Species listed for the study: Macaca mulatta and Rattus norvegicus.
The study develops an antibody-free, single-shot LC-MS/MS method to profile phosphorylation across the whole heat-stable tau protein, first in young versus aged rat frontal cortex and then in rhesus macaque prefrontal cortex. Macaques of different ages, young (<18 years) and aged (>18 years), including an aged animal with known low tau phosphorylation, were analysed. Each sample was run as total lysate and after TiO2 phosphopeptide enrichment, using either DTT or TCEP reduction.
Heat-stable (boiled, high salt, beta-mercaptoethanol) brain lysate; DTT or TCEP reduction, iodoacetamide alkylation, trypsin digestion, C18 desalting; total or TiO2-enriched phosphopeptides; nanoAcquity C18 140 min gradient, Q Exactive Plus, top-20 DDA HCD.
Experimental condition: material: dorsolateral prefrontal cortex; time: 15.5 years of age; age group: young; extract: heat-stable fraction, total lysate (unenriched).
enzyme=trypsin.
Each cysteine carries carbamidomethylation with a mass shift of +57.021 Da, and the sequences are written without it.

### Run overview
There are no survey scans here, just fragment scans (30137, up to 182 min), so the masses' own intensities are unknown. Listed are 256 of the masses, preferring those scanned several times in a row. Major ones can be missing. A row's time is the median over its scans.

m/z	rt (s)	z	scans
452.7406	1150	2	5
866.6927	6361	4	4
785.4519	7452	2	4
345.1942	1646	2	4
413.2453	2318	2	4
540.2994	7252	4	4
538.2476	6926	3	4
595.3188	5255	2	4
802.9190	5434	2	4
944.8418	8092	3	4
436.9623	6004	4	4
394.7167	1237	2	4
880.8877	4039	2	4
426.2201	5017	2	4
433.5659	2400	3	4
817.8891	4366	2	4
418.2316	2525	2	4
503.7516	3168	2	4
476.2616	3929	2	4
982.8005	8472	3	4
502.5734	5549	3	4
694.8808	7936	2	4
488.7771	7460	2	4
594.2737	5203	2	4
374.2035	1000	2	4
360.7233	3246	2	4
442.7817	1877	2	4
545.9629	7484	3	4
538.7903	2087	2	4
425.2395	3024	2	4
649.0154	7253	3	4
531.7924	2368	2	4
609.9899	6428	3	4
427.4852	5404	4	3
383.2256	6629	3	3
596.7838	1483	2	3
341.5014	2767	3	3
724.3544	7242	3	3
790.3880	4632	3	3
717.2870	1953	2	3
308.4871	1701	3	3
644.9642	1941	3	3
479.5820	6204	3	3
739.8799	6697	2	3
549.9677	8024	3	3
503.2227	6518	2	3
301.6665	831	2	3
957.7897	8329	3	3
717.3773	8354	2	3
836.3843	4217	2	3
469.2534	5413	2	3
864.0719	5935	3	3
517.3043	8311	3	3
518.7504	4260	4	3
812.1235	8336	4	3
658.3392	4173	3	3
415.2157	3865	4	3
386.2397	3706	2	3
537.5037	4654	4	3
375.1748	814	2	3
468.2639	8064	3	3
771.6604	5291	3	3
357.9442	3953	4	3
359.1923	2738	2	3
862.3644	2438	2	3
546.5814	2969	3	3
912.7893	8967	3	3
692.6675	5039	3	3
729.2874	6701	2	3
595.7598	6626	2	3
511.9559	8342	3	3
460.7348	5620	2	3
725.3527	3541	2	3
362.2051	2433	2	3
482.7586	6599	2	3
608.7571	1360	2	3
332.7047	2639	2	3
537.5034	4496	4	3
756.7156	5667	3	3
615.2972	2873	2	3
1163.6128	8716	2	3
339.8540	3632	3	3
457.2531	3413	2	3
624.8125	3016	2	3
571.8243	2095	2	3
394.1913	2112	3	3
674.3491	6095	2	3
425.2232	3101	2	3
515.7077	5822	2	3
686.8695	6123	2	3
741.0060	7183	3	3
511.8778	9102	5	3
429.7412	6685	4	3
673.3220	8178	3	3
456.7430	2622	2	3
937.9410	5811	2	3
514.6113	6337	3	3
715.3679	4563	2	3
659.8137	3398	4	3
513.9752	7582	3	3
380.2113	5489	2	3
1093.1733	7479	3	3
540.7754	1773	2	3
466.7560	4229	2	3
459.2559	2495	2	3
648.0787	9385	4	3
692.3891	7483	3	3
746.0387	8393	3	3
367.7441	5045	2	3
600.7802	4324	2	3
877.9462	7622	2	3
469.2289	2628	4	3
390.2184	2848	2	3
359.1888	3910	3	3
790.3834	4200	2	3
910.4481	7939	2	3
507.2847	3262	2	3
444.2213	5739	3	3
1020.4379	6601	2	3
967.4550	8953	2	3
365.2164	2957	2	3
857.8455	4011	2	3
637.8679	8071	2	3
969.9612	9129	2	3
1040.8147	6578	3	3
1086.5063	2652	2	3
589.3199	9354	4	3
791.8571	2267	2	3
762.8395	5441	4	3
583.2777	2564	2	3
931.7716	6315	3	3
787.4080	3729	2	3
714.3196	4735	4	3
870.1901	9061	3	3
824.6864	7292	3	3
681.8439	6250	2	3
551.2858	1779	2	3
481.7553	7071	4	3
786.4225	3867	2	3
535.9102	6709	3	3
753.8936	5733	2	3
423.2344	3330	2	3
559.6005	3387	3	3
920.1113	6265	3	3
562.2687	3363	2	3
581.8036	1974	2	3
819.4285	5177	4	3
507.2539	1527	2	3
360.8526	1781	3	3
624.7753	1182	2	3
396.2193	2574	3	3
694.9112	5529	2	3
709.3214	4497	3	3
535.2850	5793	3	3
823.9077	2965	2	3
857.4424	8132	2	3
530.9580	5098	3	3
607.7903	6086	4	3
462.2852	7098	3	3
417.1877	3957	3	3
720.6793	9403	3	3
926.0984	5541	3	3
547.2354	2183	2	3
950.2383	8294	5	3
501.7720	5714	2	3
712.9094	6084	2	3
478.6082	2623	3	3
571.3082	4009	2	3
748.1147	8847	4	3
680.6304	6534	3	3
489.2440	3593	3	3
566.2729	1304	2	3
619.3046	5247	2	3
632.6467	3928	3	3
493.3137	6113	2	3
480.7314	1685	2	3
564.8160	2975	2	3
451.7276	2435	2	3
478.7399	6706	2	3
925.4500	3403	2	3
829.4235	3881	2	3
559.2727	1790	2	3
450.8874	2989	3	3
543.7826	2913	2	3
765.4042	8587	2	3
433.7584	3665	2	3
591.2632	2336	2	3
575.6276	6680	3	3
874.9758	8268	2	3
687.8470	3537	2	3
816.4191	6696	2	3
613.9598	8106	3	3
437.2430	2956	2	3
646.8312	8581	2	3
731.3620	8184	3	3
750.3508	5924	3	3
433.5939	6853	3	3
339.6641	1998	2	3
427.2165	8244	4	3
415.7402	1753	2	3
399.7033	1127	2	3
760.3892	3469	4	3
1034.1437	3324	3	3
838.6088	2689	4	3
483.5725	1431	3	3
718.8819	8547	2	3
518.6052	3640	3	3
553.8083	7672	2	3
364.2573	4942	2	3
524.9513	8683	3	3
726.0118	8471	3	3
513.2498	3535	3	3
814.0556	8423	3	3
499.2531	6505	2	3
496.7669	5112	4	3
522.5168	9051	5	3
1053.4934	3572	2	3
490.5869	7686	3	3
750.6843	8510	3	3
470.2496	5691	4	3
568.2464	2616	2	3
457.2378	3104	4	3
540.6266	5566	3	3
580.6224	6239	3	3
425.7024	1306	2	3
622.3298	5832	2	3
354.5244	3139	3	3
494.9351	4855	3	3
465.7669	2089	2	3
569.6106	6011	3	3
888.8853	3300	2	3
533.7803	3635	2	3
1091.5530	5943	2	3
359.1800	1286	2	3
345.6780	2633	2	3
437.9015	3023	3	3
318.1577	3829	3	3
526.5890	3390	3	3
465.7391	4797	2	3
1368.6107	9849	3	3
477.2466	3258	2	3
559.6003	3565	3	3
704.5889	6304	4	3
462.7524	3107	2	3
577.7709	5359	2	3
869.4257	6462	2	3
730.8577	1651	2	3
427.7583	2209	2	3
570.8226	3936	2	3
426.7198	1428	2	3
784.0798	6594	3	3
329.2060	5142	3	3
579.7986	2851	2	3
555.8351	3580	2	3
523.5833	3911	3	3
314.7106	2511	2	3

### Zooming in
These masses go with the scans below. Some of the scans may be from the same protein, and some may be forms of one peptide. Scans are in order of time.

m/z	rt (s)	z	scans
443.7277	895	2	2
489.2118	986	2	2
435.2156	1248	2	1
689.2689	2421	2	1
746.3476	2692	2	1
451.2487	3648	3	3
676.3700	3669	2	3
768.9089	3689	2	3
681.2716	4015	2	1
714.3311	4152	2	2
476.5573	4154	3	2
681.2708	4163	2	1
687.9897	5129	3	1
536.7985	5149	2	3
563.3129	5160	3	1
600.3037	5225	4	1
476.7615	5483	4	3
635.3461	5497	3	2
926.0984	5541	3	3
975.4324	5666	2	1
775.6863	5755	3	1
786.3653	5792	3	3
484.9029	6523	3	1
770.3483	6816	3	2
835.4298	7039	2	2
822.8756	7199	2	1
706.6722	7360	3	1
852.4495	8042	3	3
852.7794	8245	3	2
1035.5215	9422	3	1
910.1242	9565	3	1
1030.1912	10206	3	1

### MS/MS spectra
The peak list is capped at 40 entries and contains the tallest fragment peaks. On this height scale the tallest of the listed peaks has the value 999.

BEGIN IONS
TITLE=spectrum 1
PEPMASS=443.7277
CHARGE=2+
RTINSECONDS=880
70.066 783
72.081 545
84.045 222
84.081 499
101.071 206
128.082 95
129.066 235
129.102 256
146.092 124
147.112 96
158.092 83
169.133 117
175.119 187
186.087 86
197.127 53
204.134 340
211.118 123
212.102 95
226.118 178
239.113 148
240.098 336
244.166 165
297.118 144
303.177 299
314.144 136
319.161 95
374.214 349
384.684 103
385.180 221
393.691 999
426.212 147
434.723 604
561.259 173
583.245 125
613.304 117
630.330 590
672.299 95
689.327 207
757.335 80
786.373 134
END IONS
Leading candidate: QQGQAAGAR, 0.99
Protein: Bassoon presynaptic cytomatrix protein (BSN, F7G7A7)
Fragment ions:
ion	m/z
y1	175.119
y3	303.177
y4	374.214
y7	630.330
b3	314.144
y1-NH3	158.092
y7-NH3	613.304
b2-H2O	239.113
b2-NH3	240.098
b3-NH3	297.118
a1	101.071
precursor-H2O++	434.723
int QGQA	385.180
imm(Q-NH3)	84.045

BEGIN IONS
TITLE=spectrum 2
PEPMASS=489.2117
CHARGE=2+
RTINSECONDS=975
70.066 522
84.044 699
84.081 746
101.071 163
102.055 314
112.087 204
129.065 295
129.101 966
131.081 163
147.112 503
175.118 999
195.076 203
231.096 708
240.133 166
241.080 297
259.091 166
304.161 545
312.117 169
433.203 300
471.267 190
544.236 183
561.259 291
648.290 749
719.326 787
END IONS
Leading candidate: EEASQEER, 0.99
Protein: Bassoon presynaptic cytomatrix protein (BSN, F7G7A7)
Fragment ions:
ion	m/z
y1	175.118
y2	304.161
y3	433.203
y4	561.259
y5	648.290
y6	719.326
b2	259.091
y4-NH3	544.236
b2-H2O	241.080
b3-H2O	312.117
a1	102.055
a2	231.096
imm(E-H2O)	84.044
imm(Q)	101.071
imm(R-NH3)	112.087

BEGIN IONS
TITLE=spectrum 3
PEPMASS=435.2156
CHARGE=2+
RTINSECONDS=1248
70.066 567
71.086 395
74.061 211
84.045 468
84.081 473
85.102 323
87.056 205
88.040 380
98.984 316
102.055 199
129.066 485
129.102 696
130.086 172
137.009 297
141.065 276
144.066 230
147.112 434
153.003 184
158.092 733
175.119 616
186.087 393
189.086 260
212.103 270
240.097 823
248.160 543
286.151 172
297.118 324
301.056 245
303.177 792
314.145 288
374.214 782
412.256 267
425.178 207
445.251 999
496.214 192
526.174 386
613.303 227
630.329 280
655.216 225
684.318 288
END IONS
Relative to scan 1, the neutral mass is about 17.02 Da lighter. The peaks in common include scan 1's y1, y3, y4 and y7. Shifted by that mass: that scan's b3 to 297.118.
Leading candidate: [-17.0265]-QQGQAAGAR, 0.99
Protein: Bassoon presynaptic cytomatrix protein (BSN, F7G7A7)
Fragment ions:
ion	m/z
y1	175.119
y3	303.177
y4	374.214
y5	445.251
y7	630.329
b2	240.097
b3	297.118
b4	425.178
b5	496.214
y1-NH3	158.092
y3-NH3	286.151
y7-NH3	613.303
a1	84.045
a2	212.103
int AG	129.066
int QG	186.087
int QGQ	314.145

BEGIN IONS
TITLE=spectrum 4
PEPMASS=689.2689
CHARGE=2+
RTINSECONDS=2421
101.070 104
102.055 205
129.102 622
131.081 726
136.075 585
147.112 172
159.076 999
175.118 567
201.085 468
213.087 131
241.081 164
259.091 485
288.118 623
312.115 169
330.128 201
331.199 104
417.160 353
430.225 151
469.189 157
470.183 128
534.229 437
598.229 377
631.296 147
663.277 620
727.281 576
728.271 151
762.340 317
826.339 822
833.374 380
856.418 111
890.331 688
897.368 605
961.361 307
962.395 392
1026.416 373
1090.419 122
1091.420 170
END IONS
Leading candidate: SAEEAYEEM[+15.9949]M[+15.9949]R, 0.99
Protein: Bassoon presynaptic cytomatrix protein (BSN, F7G7A7)
Fragment ions:
ion	m/z
y1	175.118
y3	469.189
y4	598.229
y5	727.281
y6	890.331
y7	961.361
y8	1090.419
b2	159.076
b3	288.118
b4	417.160
y4-CH4SO	534.229
y5-CH4SO	663.277
y6-CH4SO	826.339
y7-CH4SO	897.368
y8-CH4SO	1026.416
b5-H2O	470.183
a2	131.081
int AE	201.085
int EE-H2O	241.081
int EE	259.091
int AEE-H2O	312.115
int AEE	330.128
imm(E)	102.055
imm(Y)	136.075

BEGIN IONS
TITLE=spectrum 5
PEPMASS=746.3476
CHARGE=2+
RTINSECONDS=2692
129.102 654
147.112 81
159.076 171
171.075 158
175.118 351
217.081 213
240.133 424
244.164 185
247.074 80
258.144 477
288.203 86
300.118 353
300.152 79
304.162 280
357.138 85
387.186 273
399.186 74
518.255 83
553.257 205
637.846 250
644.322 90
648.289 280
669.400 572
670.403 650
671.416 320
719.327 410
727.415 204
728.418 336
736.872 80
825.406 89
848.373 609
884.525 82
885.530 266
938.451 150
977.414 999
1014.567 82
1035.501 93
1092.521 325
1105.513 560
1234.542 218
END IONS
Relative to scan 2, this peptide measures about 514.27 Da heavier. The peaks in common include that scan's y1, y2, y5 and y6.
Leading candidate: SGLEKEEASQEER, 0.99
Protein: Bassoon presynaptic cytomatrix protein (BSN, F7G7A7)
Fragment ions:
ion	m/z
y1	175.118
y2	304.162
y5	648.289
y6	719.327
y7	848.373
y8	977.414
y9	1105.513
y9++	553.257
y10	1234.542
b3	258.144
b4	387.186
b6	644.322
b3-H2O	240.133
int AS	159.076
int GLE	300.152

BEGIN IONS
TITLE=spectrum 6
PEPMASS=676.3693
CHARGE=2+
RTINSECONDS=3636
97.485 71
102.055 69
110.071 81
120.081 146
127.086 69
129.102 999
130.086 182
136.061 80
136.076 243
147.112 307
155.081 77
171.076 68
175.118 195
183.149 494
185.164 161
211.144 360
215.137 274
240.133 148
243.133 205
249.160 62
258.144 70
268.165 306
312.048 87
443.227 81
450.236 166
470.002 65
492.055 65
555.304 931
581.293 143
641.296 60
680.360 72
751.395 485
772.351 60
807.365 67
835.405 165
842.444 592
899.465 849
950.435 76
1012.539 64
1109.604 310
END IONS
Leading candidate: LEPLGPGSSGRPGK, 0.90
Protein: Bassoon presynaptic cytomatrix protein (BSN, F7G7A7)
Fragment ions:
ion	m/z
y1	147.112
y9	842.444
y10	899.465
y10++	450.236
y12	1109.604
y12++	555.304
b2	243.133
b8	751.395
y1-H2O	129.102
y1-NH3	130.086
a2	215.137
int GP-CO	127.086
int GP	155.081
int PL-CO	183.149
int PL	211.144
int PLG	268.165
imm(E)	102.055

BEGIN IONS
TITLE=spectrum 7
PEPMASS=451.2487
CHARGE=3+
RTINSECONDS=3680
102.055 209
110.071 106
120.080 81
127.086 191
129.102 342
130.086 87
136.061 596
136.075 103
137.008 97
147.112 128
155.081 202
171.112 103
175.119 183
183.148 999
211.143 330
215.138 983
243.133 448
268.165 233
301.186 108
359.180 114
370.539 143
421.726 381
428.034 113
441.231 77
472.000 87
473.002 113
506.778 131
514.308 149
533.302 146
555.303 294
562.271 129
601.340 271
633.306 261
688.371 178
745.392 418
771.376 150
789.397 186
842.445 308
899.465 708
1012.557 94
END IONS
The same neutral mass as scan 6, in a different charge state. The peaks in common include scan 6's b2, y1, y9, y10 and y12++.
Leading candidate: LEPLGPGSSGRPGK, 0.99
Protein: Bassoon presynaptic cytomatrix protein (BSN, F7G7A7)
Fragment ions:
ion	m/z
y1	147.112
y3	301.186
y5	514.308
y6	601.340
y7	688.371
y8	745.392
y9	842.445
y9++	421.726
y10	899.465
y11	1012.557
y11++	506.778
y12++	555.303
y12+++	370.539
b2	243.133
y1-H2O	129.102
y1-NH3	130.086
y10-H2O++	441.231
a2	215.138
int GP-CO	127.086
int GP	155.081
int LG	171.112
int PL-CO	183.148
int PL	211.143
int PLG	268.165
imm(E)	102.055

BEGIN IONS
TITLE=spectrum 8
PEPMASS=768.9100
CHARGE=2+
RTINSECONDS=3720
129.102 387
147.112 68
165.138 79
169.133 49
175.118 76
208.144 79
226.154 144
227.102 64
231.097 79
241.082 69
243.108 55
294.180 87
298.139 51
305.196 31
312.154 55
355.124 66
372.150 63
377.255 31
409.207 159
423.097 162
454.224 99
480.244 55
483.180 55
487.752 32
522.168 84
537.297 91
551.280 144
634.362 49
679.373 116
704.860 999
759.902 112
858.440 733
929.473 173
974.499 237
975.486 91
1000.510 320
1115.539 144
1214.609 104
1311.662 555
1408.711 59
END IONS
Leading candidate: KPPVDAAPGGGSGALSR, 0.99
Protein: Bassoon presynaptic cytomatrix protein (BSN, F7G7A7)
Fragment ions:
ion	m/z
y1	175.118
y10	858.440
y11	929.473
y12	1000.510
y13	1115.539
y14	1214.609
y15	1311.662
y16	1408.711
y16++	704.860
b2	226.154
b5	537.297
b7	679.373
b2-H2O	208.144
b3-H2O	305.196
precursor-H2O++	759.902
int PPV	294.180
int PVD	312.154
int PPVD	409.207
int PVDAA	454.224
int PPVDA	480.244
int PPVDAA	551.280

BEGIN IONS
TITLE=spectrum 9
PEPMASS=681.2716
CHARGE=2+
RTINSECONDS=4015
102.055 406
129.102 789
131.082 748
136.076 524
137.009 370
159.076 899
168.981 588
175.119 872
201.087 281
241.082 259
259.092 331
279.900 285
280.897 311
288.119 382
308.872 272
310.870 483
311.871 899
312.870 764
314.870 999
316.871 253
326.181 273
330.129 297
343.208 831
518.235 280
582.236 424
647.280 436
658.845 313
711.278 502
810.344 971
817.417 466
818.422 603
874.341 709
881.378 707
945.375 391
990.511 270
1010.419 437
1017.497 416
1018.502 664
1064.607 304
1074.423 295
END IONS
Compared with scan 4, this peptide measures about 15.99 Da lighter. Recurring here: that scan's b2, b3 and y1. Moved by the same mass: scan 4's y4 to 582.236, y5 to 711.278, y6 to 874.341, y7 to 945.375, y8 to 1074.423.
Leading candidate: SAEEAYEEMM[+15.9949]R, 0.50; SAEEAYEEM[+15.9949]MR, 0.45
Protein: Bassoon presynaptic cytomatrix protein (BSN, F7G7A7)
Fragment ions for the leading candidate:
ion	m/z
y1	175.119
y4	582.236
y5	711.278
y6	874.341
y7	945.375
y8	1074.423
b2	159.076
b3	288.119
y4-CH4SO	518.235
y5-CH4SO	647.280
y6-CH4SO	810.344
y7-CH4SO	881.378
y8-CH4SO	1010.419
a2	131.082
int AEE	330.129
imm(E)	102.055
imm(Y)	136.076

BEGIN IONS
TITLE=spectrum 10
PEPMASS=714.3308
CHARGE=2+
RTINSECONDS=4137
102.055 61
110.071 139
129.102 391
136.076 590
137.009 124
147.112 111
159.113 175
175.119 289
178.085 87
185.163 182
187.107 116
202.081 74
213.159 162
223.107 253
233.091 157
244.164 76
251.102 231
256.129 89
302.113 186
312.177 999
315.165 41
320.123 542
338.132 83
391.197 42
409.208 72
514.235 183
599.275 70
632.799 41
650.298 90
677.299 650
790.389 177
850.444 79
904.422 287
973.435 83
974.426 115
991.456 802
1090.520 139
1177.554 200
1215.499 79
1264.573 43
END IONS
Leading candidate: YSSVSNIYSDHR, 0.99
Protein: Bassoon presynaptic cytomatrix protein (BSN, F7G7A7)
Fragment ions:
ion	m/z
y1	175.119
y2	312.177
y4	514.235
y5	677.299
y6	790.389
y7	904.422
y8	991.456
y9	1090.520
y10	1177.554
y11++	632.799
b2	251.102
b3	338.132
y8-H2O	973.435
y8-NH3	974.426
b2-H2O	233.091
b3-H2O	320.123
a2	223.107
int SV-CO	159.113
int SV	187.107
int SN	202.081
int SNI	315.165
int NIY	391.197
imm(H)	110.071
imm(Y)	136.076

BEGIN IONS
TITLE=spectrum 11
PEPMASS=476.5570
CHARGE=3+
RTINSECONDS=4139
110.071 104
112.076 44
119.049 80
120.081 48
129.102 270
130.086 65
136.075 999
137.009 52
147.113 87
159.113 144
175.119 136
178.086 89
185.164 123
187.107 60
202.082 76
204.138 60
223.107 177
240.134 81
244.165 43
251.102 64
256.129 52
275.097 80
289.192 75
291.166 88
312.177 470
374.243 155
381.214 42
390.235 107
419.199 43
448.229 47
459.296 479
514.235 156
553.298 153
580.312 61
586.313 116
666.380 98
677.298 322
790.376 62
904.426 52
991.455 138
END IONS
Same neutral mass as scan 10, at another charge and at about the same time. Shared peaks include scan 10's b2, y1, y2, y4, y5, y6, y7 and y8.
Leading candidate: YSSVSNIYSDHR, 0.99
Protein: Bassoon presynaptic cytomatrix protein (BSN, F7G7A7)
Fragment ions:
ion	m/z
y1	175.119
y2	312.177
y4	514.235
y5	677.298
y6	790.376
y7	904.426
y8	991.455
b2	251.102
a2	223.107
int SV-CO	159.113
int SV	187.107
int SN	202.082
imm(H)	110.071
imm(Y)	136.075

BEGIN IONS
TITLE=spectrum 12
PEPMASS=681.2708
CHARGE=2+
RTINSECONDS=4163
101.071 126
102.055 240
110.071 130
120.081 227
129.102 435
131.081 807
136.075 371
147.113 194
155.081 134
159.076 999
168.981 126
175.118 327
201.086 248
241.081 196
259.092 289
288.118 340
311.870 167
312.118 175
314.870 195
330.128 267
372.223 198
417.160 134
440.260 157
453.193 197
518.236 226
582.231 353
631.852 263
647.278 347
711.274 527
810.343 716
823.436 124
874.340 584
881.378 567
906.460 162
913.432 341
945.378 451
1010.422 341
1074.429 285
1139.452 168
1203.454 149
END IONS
Relative to scan 4, the neutral mass is about 16.00 Da lighter. Shared peaks include that scan's b2, b3, b4 and y1. Moved by the same mass: scan 4's y3 to 453.193, y4 to 582.231, y5 to 711.274, y6 to 874.340, y7 to 945.378.
Leading candidate: SAEEAYEEMM[+15.9949]R, 0.60; SAEEAYEEM[+15.9949]MR, 0.40
Protein: Bassoon presynaptic cytomatrix protein (BSN, F7G7A7)
Fragment ions for the leading candidate:
ion	m/z
y1	175.118
y3	453.193
y4	582.231
y5	711.274
y6	874.340
y7	945.378
y9	1203.454
b2	159.076
b3	288.118
b4	417.160
y4-CH4SO	518.236
y5-CH4SO	647.278
y6-CH4SO	810.343
y7-CH4SO	881.378
y8-CH4SO	1010.422
a2	131.081
int AE	201.086
int EE-H2O	241.081
int EE	259.092
int AEE-H2O	312.118
int AEE	330.128
imm(E)	102.055
imm(Y)	136.075

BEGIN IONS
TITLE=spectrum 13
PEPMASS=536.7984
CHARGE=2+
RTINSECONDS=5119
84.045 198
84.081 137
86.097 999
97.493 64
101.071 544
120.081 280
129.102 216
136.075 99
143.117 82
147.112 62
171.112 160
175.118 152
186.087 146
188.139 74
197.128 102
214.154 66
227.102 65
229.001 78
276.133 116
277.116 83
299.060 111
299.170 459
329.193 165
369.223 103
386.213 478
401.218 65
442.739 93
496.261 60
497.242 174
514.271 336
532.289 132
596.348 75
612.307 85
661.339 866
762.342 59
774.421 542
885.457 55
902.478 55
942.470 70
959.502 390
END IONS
Leading candidate: IGQLFQGPGR, 0.99
Protein: Bassoon presynaptic cytomatrix protein (BSN, F7G7A7)
Fragment ions:
ion	m/z
y1	175.118
y3	329.193
y4	386.213
y5	514.271
y6	661.339
y7	774.421
y8	902.478
y9	959.502
b2	171.112
b3	299.170
y5-NH3	497.242
y8-NH3	885.457
y9-NH3	942.470
a2	143.117
int GQ	186.087
int FQ	276.133
imm(Q-NH3)	84.045
imm(L/I)	86.097
imm(Q)	101.071
imm(F)	120.081

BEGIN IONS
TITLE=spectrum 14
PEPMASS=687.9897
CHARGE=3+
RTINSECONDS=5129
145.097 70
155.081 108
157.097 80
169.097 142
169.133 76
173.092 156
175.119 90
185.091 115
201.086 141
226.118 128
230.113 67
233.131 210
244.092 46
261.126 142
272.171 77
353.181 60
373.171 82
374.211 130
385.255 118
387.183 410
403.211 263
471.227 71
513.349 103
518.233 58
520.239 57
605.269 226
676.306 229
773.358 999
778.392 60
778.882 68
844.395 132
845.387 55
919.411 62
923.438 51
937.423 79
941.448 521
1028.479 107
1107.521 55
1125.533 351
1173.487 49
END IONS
Leading candidate: ATAEFSTQTPSPAPASDMPR, 0.99
Protein: Bassoon presynaptic cytomatrix protein (BSN, F7G7A7)
Fragment ions:
ion	m/z
y1	175.119
y2	272.171
y3	403.211
y4	518.233
y5	605.269
y6	676.306
y7	773.358
y7++	387.183
y8	844.395
y9	941.448
y9++	471.227
y10	1028.479
y11	1125.533
b2	173.092
b4	373.171
b5	520.239
b9	937.423
y9-H2O	923.438
y11-H2O	1107.521
b2-H2O	155.081
b3-H2O	226.118
b9-H2O	919.411
a2	145.097
int PS-CO	157.097
int PA	169.097
int PS	185.091
int AE	201.086
int TQ	230.113
int PSPA	353.181

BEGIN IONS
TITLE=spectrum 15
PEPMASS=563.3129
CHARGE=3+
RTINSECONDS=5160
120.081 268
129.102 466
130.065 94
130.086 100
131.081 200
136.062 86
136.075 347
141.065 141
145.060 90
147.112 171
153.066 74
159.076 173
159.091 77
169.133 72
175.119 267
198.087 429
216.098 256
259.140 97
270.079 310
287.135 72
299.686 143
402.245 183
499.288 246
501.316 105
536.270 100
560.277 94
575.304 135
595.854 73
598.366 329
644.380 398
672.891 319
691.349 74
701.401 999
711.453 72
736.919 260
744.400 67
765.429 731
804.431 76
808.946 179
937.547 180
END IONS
Leading candidate: ASGAGGPPRPEIPVGAVR, 0.99
Protein: Bassoon presynaptic cytomatrix protein (BSN, F7G7A7)
Fragment ions:
ion	m/z
y1	175.119
y4	402.245
y5	501.316
y6	598.366
y6++	299.686
y7	711.453
y9	937.547
y11++	595.854
y12++	644.380
y13++	672.891
y14++	701.401
y15++	736.919
y16++	765.429
y17++	808.946
b2	159.076
b3	216.098
b4	287.135
b2-H2O	141.065
b3-H2O	198.087
a2	131.081
a4	259.140
int SG	145.060

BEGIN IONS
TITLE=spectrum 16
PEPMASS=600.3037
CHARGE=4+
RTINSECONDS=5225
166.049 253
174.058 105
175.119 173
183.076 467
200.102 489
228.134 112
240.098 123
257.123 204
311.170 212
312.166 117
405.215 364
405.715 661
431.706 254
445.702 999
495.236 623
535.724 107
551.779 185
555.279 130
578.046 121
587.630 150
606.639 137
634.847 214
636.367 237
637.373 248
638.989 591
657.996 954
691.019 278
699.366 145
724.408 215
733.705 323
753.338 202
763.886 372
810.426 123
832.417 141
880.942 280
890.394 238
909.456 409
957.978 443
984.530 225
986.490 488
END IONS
Leading candidate: AQGAVGPGPHEEQRPYPQGLPGR, 0.99
Protein: Bassoon presynaptic cytomatrix protein (BSN, F7G7A7)
Fragment ions:
ion	m/z
y1	175.119
y7	724.408
y9	984.530
y11++	634.847
y12++	699.366
y13++	763.886
y14++	832.417
y14+++	555.279
y15++	880.942
y15+++	587.630
y16++	909.456
y16+++	606.639
y17++	957.978
y17+++	638.989
y18++	986.490
y18+++	657.996
y19+++	691.019
y21+++	733.705
b2	200.102
b3	257.123
y3-NH3	312.166
b2-NH3	183.076
b3-NH3	240.098
int GAV	228.134
int VGPG	311.170

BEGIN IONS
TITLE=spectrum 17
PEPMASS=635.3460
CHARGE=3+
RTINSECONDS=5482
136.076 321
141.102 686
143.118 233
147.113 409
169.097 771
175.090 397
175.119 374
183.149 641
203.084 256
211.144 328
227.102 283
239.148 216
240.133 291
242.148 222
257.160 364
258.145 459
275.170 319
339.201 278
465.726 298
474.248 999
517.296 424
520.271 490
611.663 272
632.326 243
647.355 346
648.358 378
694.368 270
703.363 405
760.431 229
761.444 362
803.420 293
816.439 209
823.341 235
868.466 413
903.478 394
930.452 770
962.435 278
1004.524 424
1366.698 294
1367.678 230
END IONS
Leading candidate: APLQKPHQTSLADLEQK, 0.99
Protein: Bassoon presynaptic cytomatrix protein (BSN, F7G7A7)
Fragment ions:
ion	m/z
y1	147.113
y2	275.170
y4	517.296
y5	632.326
y6	703.363
y7	816.439
y8	903.478
y9	1004.524
y12	1366.698
y15++	868.466
y16+++	611.663
b2	169.097
b13++	694.368
y2-H2O	257.160
y2-NH3	258.145
y14-NH3++	803.420
a2	141.102
int PLQ	339.201

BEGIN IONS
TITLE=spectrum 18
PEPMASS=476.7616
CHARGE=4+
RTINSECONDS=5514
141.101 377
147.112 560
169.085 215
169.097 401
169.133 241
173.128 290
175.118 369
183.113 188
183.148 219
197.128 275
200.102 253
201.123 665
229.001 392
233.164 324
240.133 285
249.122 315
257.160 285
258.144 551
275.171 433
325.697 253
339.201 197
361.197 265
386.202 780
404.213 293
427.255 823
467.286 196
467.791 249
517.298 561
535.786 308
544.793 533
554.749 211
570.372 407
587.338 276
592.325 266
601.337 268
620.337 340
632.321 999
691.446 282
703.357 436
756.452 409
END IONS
The same neutral mass as scan 17, in a different charge state. Recurring here: scan 17's b2, y1, y2, y4, y5 and y6.
Leading candidate: APLQKPHQTSLADLEQK, 0.99
Protein: Bassoon presynaptic cytomatrix protein (BSN, F7G7A7)
Fragment ions:
ion	m/z
y1	147.112
y2	275.171
y3	404.213
y4	517.298
y5	632.321
y6	703.357
b2	169.097
b10++	544.793
b11++	601.337
y2-H2O	257.160
y2-NH3	258.144
y3-H2O	386.202
b10-H2O++	535.786
b11-H2O++	592.325
a2	141.101
int SL-CO	173.128
int SL-H2O	183.113
int SL	201.123
int PLQ	339.201

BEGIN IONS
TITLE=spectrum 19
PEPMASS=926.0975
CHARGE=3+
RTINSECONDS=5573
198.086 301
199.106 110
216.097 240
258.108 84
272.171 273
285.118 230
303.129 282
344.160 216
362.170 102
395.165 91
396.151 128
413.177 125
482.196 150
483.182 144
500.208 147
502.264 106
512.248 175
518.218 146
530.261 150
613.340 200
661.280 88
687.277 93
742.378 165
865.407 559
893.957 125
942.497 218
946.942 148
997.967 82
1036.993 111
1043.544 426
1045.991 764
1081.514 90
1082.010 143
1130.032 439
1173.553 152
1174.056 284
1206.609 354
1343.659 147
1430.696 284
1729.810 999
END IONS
Leading candidate: GSASQSPAPTYPSDSHYTSLEQNVPR, 0.99
Protein: Bassoon presynaptic cytomatrix protein (BSN, F7G7A7)
Fragment ions:
ion	m/z
y2	272.171
y5	613.340
y6	742.378
y8	942.497
y9	1043.544
y10	1206.609
y11	1343.659
y12	1430.696
y15	1729.810
y15++	865.407
y16++	946.942
y18++	1045.991
y19++	1081.514
y20++	1130.032
y21++	1173.553
b3	216.097
b4	303.129
b6	518.218
y18-H2O++	1036.993
b3-H2O	198.086
b4-H2O	285.118
b5-H2O	413.177
b6-H2O	500.208
int PT	199.106
int EQ	258.108
int PTY-H2O	344.160
int PTY	362.170
int PAPTY	530.261
int PTYPSD	661.280
y19++ M+1	1082.010
y21++ M+1	1174.056

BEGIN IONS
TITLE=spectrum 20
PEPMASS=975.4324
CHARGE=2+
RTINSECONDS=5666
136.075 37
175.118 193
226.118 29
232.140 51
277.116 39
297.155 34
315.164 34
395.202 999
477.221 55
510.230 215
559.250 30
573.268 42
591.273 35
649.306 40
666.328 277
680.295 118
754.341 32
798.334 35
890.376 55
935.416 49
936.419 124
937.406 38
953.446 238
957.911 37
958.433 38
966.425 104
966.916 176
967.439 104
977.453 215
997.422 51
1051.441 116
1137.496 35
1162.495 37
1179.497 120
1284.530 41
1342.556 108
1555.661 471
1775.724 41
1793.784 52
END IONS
Leading candidate: GLGSFEYQDTADRDYGR, 0.99
Protein: Bassoon presynaptic cytomatrix protein (BSN, F7G7A7)
Fragment ions:
ion	m/z
y1	175.118
y2	232.140
y3	395.202
y4	510.230
y5	666.328
y8	953.446
y8++	477.221
y11++	680.295
y15++	890.376
b4	315.164
b6	591.273
b7	754.341
b9	997.422
b12	1284.530
b14	1555.661
b16	1775.724
y5-NH3	649.306
y8-H2O	935.416
y8-NH3	936.419
y9-NH3	1051.441
y10-NH3	1179.497
y11-NH3	1342.556
b4-H2O	297.155
b6-H2O	573.268
precursor-H2O++	966.425
precursor-NH3++	966.916
int FE	277.116
imm(Y)	136.075

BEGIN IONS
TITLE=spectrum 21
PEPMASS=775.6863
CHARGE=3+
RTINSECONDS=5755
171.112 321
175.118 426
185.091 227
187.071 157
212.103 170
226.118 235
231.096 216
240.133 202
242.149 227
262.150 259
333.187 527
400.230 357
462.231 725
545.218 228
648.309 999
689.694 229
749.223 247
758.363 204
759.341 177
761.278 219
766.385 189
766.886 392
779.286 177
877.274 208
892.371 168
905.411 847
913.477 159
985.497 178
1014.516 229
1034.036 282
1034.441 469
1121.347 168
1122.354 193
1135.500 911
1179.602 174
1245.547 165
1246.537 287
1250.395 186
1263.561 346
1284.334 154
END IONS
Leading candidate: GLPSSASDM[+15.9949]SLQTEEQWEASR, 0.90
Protein: Bassoon presynaptic cytomatrix protein (BSN, F7G7A7)
Fragment ions:
ion	m/z
y1	175.118
y2	262.150
y3	333.187
y4	462.231
y5	648.309
y7	905.411
y8	1034.441
y9	1135.500
y10	1263.561
b2	171.112
y6-H2O	758.363
y6-NH3	759.341
y10-H2O	1245.547
y10-NH3	1246.537
int PS	185.091
int TE	231.096
int LQ	242.149
int PSSASD	545.218

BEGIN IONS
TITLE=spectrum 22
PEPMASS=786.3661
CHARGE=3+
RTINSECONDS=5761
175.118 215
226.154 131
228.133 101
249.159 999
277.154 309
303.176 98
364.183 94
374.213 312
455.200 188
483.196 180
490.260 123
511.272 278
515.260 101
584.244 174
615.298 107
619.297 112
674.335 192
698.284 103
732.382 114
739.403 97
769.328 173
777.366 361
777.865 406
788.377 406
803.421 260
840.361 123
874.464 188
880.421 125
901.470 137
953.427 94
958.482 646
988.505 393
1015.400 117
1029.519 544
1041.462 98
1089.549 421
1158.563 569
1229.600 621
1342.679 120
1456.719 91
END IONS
Leading candidate: LYSSM[+15.9949]SDTNLAEAGLNYHAQR, 0.99
Protein: Bassoon presynaptic cytomatrix protein (BSN, F7G7A7)
Fragment ions:
ion	m/z
y1	175.118
y2	303.176
y3	374.213
y4	511.272
y5	674.335
y6	788.377
y7	901.470
y8	958.482
y9	1029.519
y9++	515.260
y10	1158.563
y11	1229.600
y11++	615.298
y12	1342.679
y13	1456.719
y16++	880.421
b2	277.154
b3	364.183
b9	1015.400
a2	249.159
int NL	228.133

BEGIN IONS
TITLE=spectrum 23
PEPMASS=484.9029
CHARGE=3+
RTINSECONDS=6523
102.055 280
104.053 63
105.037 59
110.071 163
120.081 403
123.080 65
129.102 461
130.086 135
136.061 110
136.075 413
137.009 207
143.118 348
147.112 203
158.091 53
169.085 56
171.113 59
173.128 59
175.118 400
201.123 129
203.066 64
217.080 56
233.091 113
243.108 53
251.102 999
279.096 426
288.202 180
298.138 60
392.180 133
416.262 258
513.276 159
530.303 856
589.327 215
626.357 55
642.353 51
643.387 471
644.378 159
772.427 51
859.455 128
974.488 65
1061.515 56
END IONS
Leading candidate: DYLSDSELNQLR, 0.99
Protein: Bassoon presynaptic cytomatrix protein (BSN, F7G7A7)
Fragment ions:
ion	m/z
y1	175.118
y2	288.202
y3	416.262
y4	530.303
y5	643.387
y6	772.427
y7	859.455
y8	974.488
y9	1061.515
b2	279.096
b3	392.180
y1-NH3	158.091
y4-NH3	513.276
y5-NH3	626.357
a2	251.102
int LS-CO	173.128
int LS	201.123
int SD	203.066
int SE	217.080
int NQ	243.108
imm(E)	102.055
imm(Y)	136.075

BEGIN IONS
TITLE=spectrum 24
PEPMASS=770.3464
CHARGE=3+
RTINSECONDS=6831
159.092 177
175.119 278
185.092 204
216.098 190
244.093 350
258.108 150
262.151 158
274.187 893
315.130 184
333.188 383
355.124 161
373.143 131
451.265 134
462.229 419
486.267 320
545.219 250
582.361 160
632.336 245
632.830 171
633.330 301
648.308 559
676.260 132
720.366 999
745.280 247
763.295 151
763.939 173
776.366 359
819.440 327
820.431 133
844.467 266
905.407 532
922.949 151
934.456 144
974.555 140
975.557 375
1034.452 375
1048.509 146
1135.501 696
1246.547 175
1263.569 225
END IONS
Against scan 21, the neutral mass is about 16.02 Da lighter. Shared peaks include that scan's y2, y3, y4, y5, y7, y8, y9 and y10.
Leading candidate: GLPSSASDMSLQTEEQWEASR, 0.99
Protein: Bassoon presynaptic cytomatrix protein (BSN, F7G7A7)
Fragment ions:
ion	m/z
y1	175.119
y2	262.151
y3	333.188
y4	462.229
y5	648.308
y6	776.366
y7	905.407
y8	1034.452
y9	1135.501
y10	1263.569
int PSSASD	545.219
imm(W)	159.092

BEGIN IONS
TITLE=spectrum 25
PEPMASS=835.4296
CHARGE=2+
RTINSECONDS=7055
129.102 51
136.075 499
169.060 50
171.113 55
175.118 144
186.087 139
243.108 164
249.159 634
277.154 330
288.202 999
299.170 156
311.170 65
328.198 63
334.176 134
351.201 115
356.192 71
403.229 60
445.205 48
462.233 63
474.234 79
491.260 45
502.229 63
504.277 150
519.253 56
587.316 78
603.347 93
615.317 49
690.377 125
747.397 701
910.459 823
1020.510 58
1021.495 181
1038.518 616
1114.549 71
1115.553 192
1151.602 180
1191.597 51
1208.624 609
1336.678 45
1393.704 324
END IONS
Leading candidate: YLGQGLQYGSVTDLR, 0.99
Protein: Bassoon presynaptic cytomatrix protein (BSN, F7G7A7)
Fragment ions:
ion	m/z
y1	175.118
y2	288.202
y3	403.229
y4	504.277
y5	603.347
y6	690.377
y7	747.397
y8	910.459
y9	1038.518
y10	1151.602
y11	1208.624
y12	1336.678
y13	1393.704
b2	277.154
b3	334.176
b4	462.233
b5	519.253
y9-H2O	1020.510
y9-NH3	1021.495
y11-NH3	1191.597
b4-NH3	445.205
b5-NH3	502.229
b6-NH3	615.317
a2	249.159
a5	491.260
int LG	171.113
int GQ	186.087
int GQG	243.108
int LGQ	299.170
int LGQG	356.192
imm(Y)	136.075

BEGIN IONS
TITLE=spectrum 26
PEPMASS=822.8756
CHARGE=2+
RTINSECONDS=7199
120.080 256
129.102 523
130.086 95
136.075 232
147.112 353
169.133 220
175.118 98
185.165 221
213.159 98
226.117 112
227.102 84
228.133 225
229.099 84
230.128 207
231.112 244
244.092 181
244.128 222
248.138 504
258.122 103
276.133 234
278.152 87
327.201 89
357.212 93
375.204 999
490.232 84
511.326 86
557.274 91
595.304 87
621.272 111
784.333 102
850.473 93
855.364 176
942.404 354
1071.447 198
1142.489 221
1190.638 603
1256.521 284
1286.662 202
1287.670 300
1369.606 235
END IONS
Leading candidate: QFLNAESAYMDPMK, 0.99
Protein: Bassoon presynaptic cytomatrix protein (BSN, F7G7A7)
Fragment ions:
ion	m/z
y1	147.112
y2	278.152
y3	375.204
y4	490.232
y5	621.272
y6	784.333
y7	855.364
y8	942.404
y9	1071.447
y10	1142.489
y11	1256.521
y12	1369.606
b2	276.133
y1-H2O	129.102
y1-NH3	130.086
b2-H2O	258.122
b5-NH3	557.274
a2	248.138
int LN	228.133
int PM	229.099
imm(F)	120.080
imm(Y)	136.075

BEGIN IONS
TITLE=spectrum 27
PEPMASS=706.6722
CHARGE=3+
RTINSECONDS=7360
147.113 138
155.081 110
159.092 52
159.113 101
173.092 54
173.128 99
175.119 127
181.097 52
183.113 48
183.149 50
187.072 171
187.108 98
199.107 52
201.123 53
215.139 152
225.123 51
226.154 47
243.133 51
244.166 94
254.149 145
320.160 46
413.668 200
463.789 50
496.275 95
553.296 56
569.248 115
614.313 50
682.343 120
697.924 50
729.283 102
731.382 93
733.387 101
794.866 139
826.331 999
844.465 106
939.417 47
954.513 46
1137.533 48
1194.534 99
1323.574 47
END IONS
Leading candidate: ELGEPGVLEGPTLPCCYAR, 0.99
Protein: Bassoon presynaptic cytomatrix protein (BSN, F7G7A7)
Fragment ions:
ion	m/z
y1	175.119
y4	569.248
y5	729.283
y6	826.331
y6++	413.668
y7	939.417
y9	1137.533
y10	1194.534
y11	1323.574
b2	243.133
b7	682.343
b2-H2O	225.123
a2	215.139
int PG	155.081
int PT-H2O	181.097
int GE	187.072
int PT	199.107
int PGV	254.149
int PGVLE	496.275
int PGVLEG	553.296

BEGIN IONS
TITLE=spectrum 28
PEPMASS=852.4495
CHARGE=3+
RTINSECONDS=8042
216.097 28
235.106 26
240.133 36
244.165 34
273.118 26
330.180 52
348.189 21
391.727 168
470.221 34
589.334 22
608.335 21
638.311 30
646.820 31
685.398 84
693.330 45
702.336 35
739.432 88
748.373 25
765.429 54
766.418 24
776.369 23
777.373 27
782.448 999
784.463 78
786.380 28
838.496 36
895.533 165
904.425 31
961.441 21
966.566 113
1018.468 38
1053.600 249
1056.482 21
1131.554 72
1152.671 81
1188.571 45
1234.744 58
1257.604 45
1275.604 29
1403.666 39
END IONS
Leading candidate: FSLYQHQGGLGSQVSALPPNSLVR, 0.99
Protein: Bassoon presynaptic cytomatrix protein (BSN, F7G7A7)
Fragment ions:
ion	m/z
y6	685.398
y7	782.448
y7++	391.727
y8	895.533
y9	966.566
y10	1053.600
y11	1152.671
b2	235.106
b3	348.189
b6	776.369
b7	904.425
b8	961.441
b9	1018.468
b10	1131.554
b11	1188.571
b12	1275.604
b12++	638.311
b13	1403.666
b13++	702.336
y7-NH3	765.429
b3-H2O	330.180
b12-H2O	1257.604
b13-H2O++	693.330
b15-H2O++	786.380
a6	748.373
int SQ	216.097
int GSQ	273.118
int PPNSLV	608.335

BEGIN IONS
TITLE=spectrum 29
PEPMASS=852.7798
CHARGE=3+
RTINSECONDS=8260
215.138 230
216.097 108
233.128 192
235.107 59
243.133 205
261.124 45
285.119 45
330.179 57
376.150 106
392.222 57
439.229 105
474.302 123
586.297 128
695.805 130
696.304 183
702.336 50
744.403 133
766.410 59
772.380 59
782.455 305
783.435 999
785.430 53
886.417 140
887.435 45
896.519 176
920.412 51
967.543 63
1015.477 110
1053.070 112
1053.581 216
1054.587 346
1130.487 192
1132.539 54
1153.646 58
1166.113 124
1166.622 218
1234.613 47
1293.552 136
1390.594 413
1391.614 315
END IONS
Relative to scan 28, this peptide measures about 0.99 Da heavier. Recurring here: scan 28's b2 and b13++. Shifted by that mass, divided by the ion's charge: that scan's y7 to 783.435, y7++ to 392.222, y8 to 896.519, y10 to 1054.587, y11 to 1153.646.
Leading candidate: FSLYQHQGGLGSQVSALPPN[+0.9840]SLVR, 0.90
Protein: Bassoon presynaptic cytomatrix protein (BSN, F7G7A7)
Fragment ions:
ion	m/z
y4	474.302
y7	783.435
y7++	392.222
y8	896.519
y10	1054.587
y11	1153.646
b2	235.107
b13++	702.336
y7-NH3	766.410
b3-H2O	330.179
b7-H2O	886.417

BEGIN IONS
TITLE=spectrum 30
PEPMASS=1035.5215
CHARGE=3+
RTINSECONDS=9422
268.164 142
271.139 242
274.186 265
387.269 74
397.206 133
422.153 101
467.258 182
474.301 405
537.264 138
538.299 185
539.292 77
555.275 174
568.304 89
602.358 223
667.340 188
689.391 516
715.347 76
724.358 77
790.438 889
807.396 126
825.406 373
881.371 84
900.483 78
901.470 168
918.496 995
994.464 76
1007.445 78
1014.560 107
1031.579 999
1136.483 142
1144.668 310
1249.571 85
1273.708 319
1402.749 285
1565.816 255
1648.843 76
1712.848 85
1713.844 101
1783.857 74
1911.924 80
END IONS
Leading candidate: AAQPVAEGTPASLGAAM[+15.9949]YEEILQTSQSIVR, 0.99
Protein: Bassoon presynaptic cytomatrix protein (BSN, F7G7A7)
Fragment ions:
ion	m/z
y2	274.186
y3	387.269
y4	474.301
y5	602.358
y6	689.391
y7	790.438
y8	918.496
y9	1031.579
y10	1144.668
y11	1273.708
y12	1402.749
y13	1565.816
y14	1712.848
y17	1911.924
b3	271.139
b5	467.258
b6	538.299
b7	667.340
b8	724.358
b9	825.406
y8-H2O	900.483
y8-NH3	901.470
y9-NH3	1014.560
y14-CH4SO	1648.843
b9-H2O	807.396
int PVA	268.164
int PVAE	397.206
int YEE	422.153
int PVAEGT	555.275
y14 M+1	1713.844

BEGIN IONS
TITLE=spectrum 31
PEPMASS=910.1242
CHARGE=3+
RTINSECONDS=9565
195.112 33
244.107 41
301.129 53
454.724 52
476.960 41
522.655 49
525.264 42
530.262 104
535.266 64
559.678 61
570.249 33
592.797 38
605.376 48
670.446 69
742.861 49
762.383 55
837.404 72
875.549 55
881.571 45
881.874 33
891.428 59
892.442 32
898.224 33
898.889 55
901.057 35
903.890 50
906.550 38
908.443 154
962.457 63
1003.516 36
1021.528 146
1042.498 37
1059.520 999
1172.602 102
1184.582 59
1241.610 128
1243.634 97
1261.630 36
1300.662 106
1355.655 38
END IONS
Leading candidate: APSAGADGPLALYGWGALPAENISLCR via the M+1 peak, 0.98
Protein: Bassoon presynaptic cytomatrix protein (BSN, F7G7A7)
Fragment ions:
ion	m/z
y4	535.266
y6	762.383
y7	891.428
y8	962.457
y9	1059.520
y9++	530.262
y10	1172.602
y11	1243.634
y12	1300.662
b7	570.249
b10	837.404
b11	908.443
b12	1021.528
b13	1184.582
b14	1241.610
y9-NH3	1042.498
b12-H2O	1003.516
int GW	244.107
int GWG	301.129
int PAENI	525.264

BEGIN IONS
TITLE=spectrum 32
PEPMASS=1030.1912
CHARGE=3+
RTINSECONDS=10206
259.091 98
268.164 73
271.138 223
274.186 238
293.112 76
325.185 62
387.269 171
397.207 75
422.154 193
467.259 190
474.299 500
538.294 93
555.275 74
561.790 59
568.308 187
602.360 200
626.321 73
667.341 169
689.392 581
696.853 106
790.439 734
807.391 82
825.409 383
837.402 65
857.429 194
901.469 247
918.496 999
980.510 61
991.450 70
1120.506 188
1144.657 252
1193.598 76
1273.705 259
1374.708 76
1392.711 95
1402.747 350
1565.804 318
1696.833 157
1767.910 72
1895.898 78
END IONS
Compared with scan 30, this peptide measures about 15.99 Da lighter. Recurring here: that scan's y5, y6, y7, y8, y10, y11, y12 and y13. Shifted by that mass: scan 30's y14 to 1696.833.
Leading candidate: AAQPVAEGTPASLGAAMYEEILQTSQSIVR, 0.99
Protein: Bassoon presynaptic cytomatrix protein (BSN, F7G7A7)
Fragment ions:
ion	m/z
y2	274.186
y3	387.269
y4	474.299
y5	602.360
y6	689.392
y7	790.439
y8	918.496
y10	1144.657
y11	1273.705
y12	1402.747
y13	1565.804
y14	1696.833
y15	1767.910
b3	271.138
b5	467.259
b6	538.294
b7	667.341
b9	825.409
b13	1193.598
b16	1392.711
y8-NH3	901.469
b9-H2O	807.391
b16-H2O	1374.708
int EE	259.091
int PVA	268.164
int YE	293.112
int QPV	325.185
int PVAE	397.207
int YEE	422.154
int PVAEGT	555.275

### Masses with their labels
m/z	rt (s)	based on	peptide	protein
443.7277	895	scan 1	QQGQAAGAR	BSN
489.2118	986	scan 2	EEASQEER	BSN
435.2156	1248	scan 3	[-17.0265]-QQGQAAGAR	BSN
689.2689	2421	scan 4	SAEEAYEEM[+15.9949]M[+15.9949]R	BSN
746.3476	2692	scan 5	SGLEKEEASQEER	BSN
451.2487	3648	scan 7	LEPLGPGSSGRPGK	BSN
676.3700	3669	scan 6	LEPLGPGSSGRPGK	BSN
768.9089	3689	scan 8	KPPVDAAPGGGSGALSR	BSN
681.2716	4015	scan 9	SAEEAYEEMM[+15.9949]R (site uncertain)	BSN
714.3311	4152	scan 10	YSSVSNIYSDHR	BSN
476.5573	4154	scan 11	YSSVSNIYSDHR	BSN
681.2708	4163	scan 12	SAEEAYEEMM[+15.9949]R (site uncertain)	BSN
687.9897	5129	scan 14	ATAEFSTQTPSPAPASDMPR	BSN
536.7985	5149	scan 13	IGQLFQGPGR	BSN
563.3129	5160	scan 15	ASGAGGPPRPEIPVGAVR	BSN
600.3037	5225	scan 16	AQGAVGPGPHEEQRPYPQGLPGR	BSN
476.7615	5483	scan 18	APLQKPHQTSLADLEQK	BSN
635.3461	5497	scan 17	APLQKPHQTSLADLEQK	BSN
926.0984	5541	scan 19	GSASQSPAPTYPSDSHYTSLEQNVPR	BSN
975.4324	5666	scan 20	GLGSFEYQDTADRDYGR	BSN
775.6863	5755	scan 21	GLPSSASDM[+15.9949]SLQTEEQWEASR	BSN
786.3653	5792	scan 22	LYSSM[+15.9949]SDTNLAEAGLNYHAQR	BSN
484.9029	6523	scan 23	DYLSDSELNQLR	BSN
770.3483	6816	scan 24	GLPSSASDMSLQTEEQWEASR	BSN
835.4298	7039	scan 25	YLGQGLQYGSVTDLR	BSN
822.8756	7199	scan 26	QFLNAESAYMDPMK	BSN
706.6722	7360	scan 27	ELGEPGVLEGPTLPCCYAR	BSN
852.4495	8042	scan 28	FSLYQHQGGLGSQVSALPPNSLVR	BSN
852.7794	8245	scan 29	FSLYQHQGGLGSQVSALPPN[+0.9840]SLVR	BSN
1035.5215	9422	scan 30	AAQPVAEGTPASLGAAM[+15.9949]YEEILQTSQSIVR	BSN
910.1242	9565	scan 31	APSAGADGPLALYGWGALPAENISLCR via the M+1 peak	BSN
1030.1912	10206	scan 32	AAQPVAEGTPASLGAAMYEEILQTSQSIVR	BSN

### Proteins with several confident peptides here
- Scans 1, 2, 3, 4, 5, 6, 7, 8, 9, 10, 11, 12, 13, 14, 15, 16, 17, 18, 19, 20, 21, 22, 23, 24, 25, 26, 27, 28, 29, 30, 31 and 32: 23 peptides of Bassoon presynaptic cytomatrix protein (BSN, F7G7A7). These scans cover residues 963-973, 981-989, 1003-1049, 1069-1082, 1280-1299, 1398-1424, 1739-1792, 1814-1828, 1843-1854, 2072-2089, 2117-2146, 2312-2332, 2650-2673, 2792-2803, 2922-2938, 2986-3011 and 3036-3068 of its 3722 residues.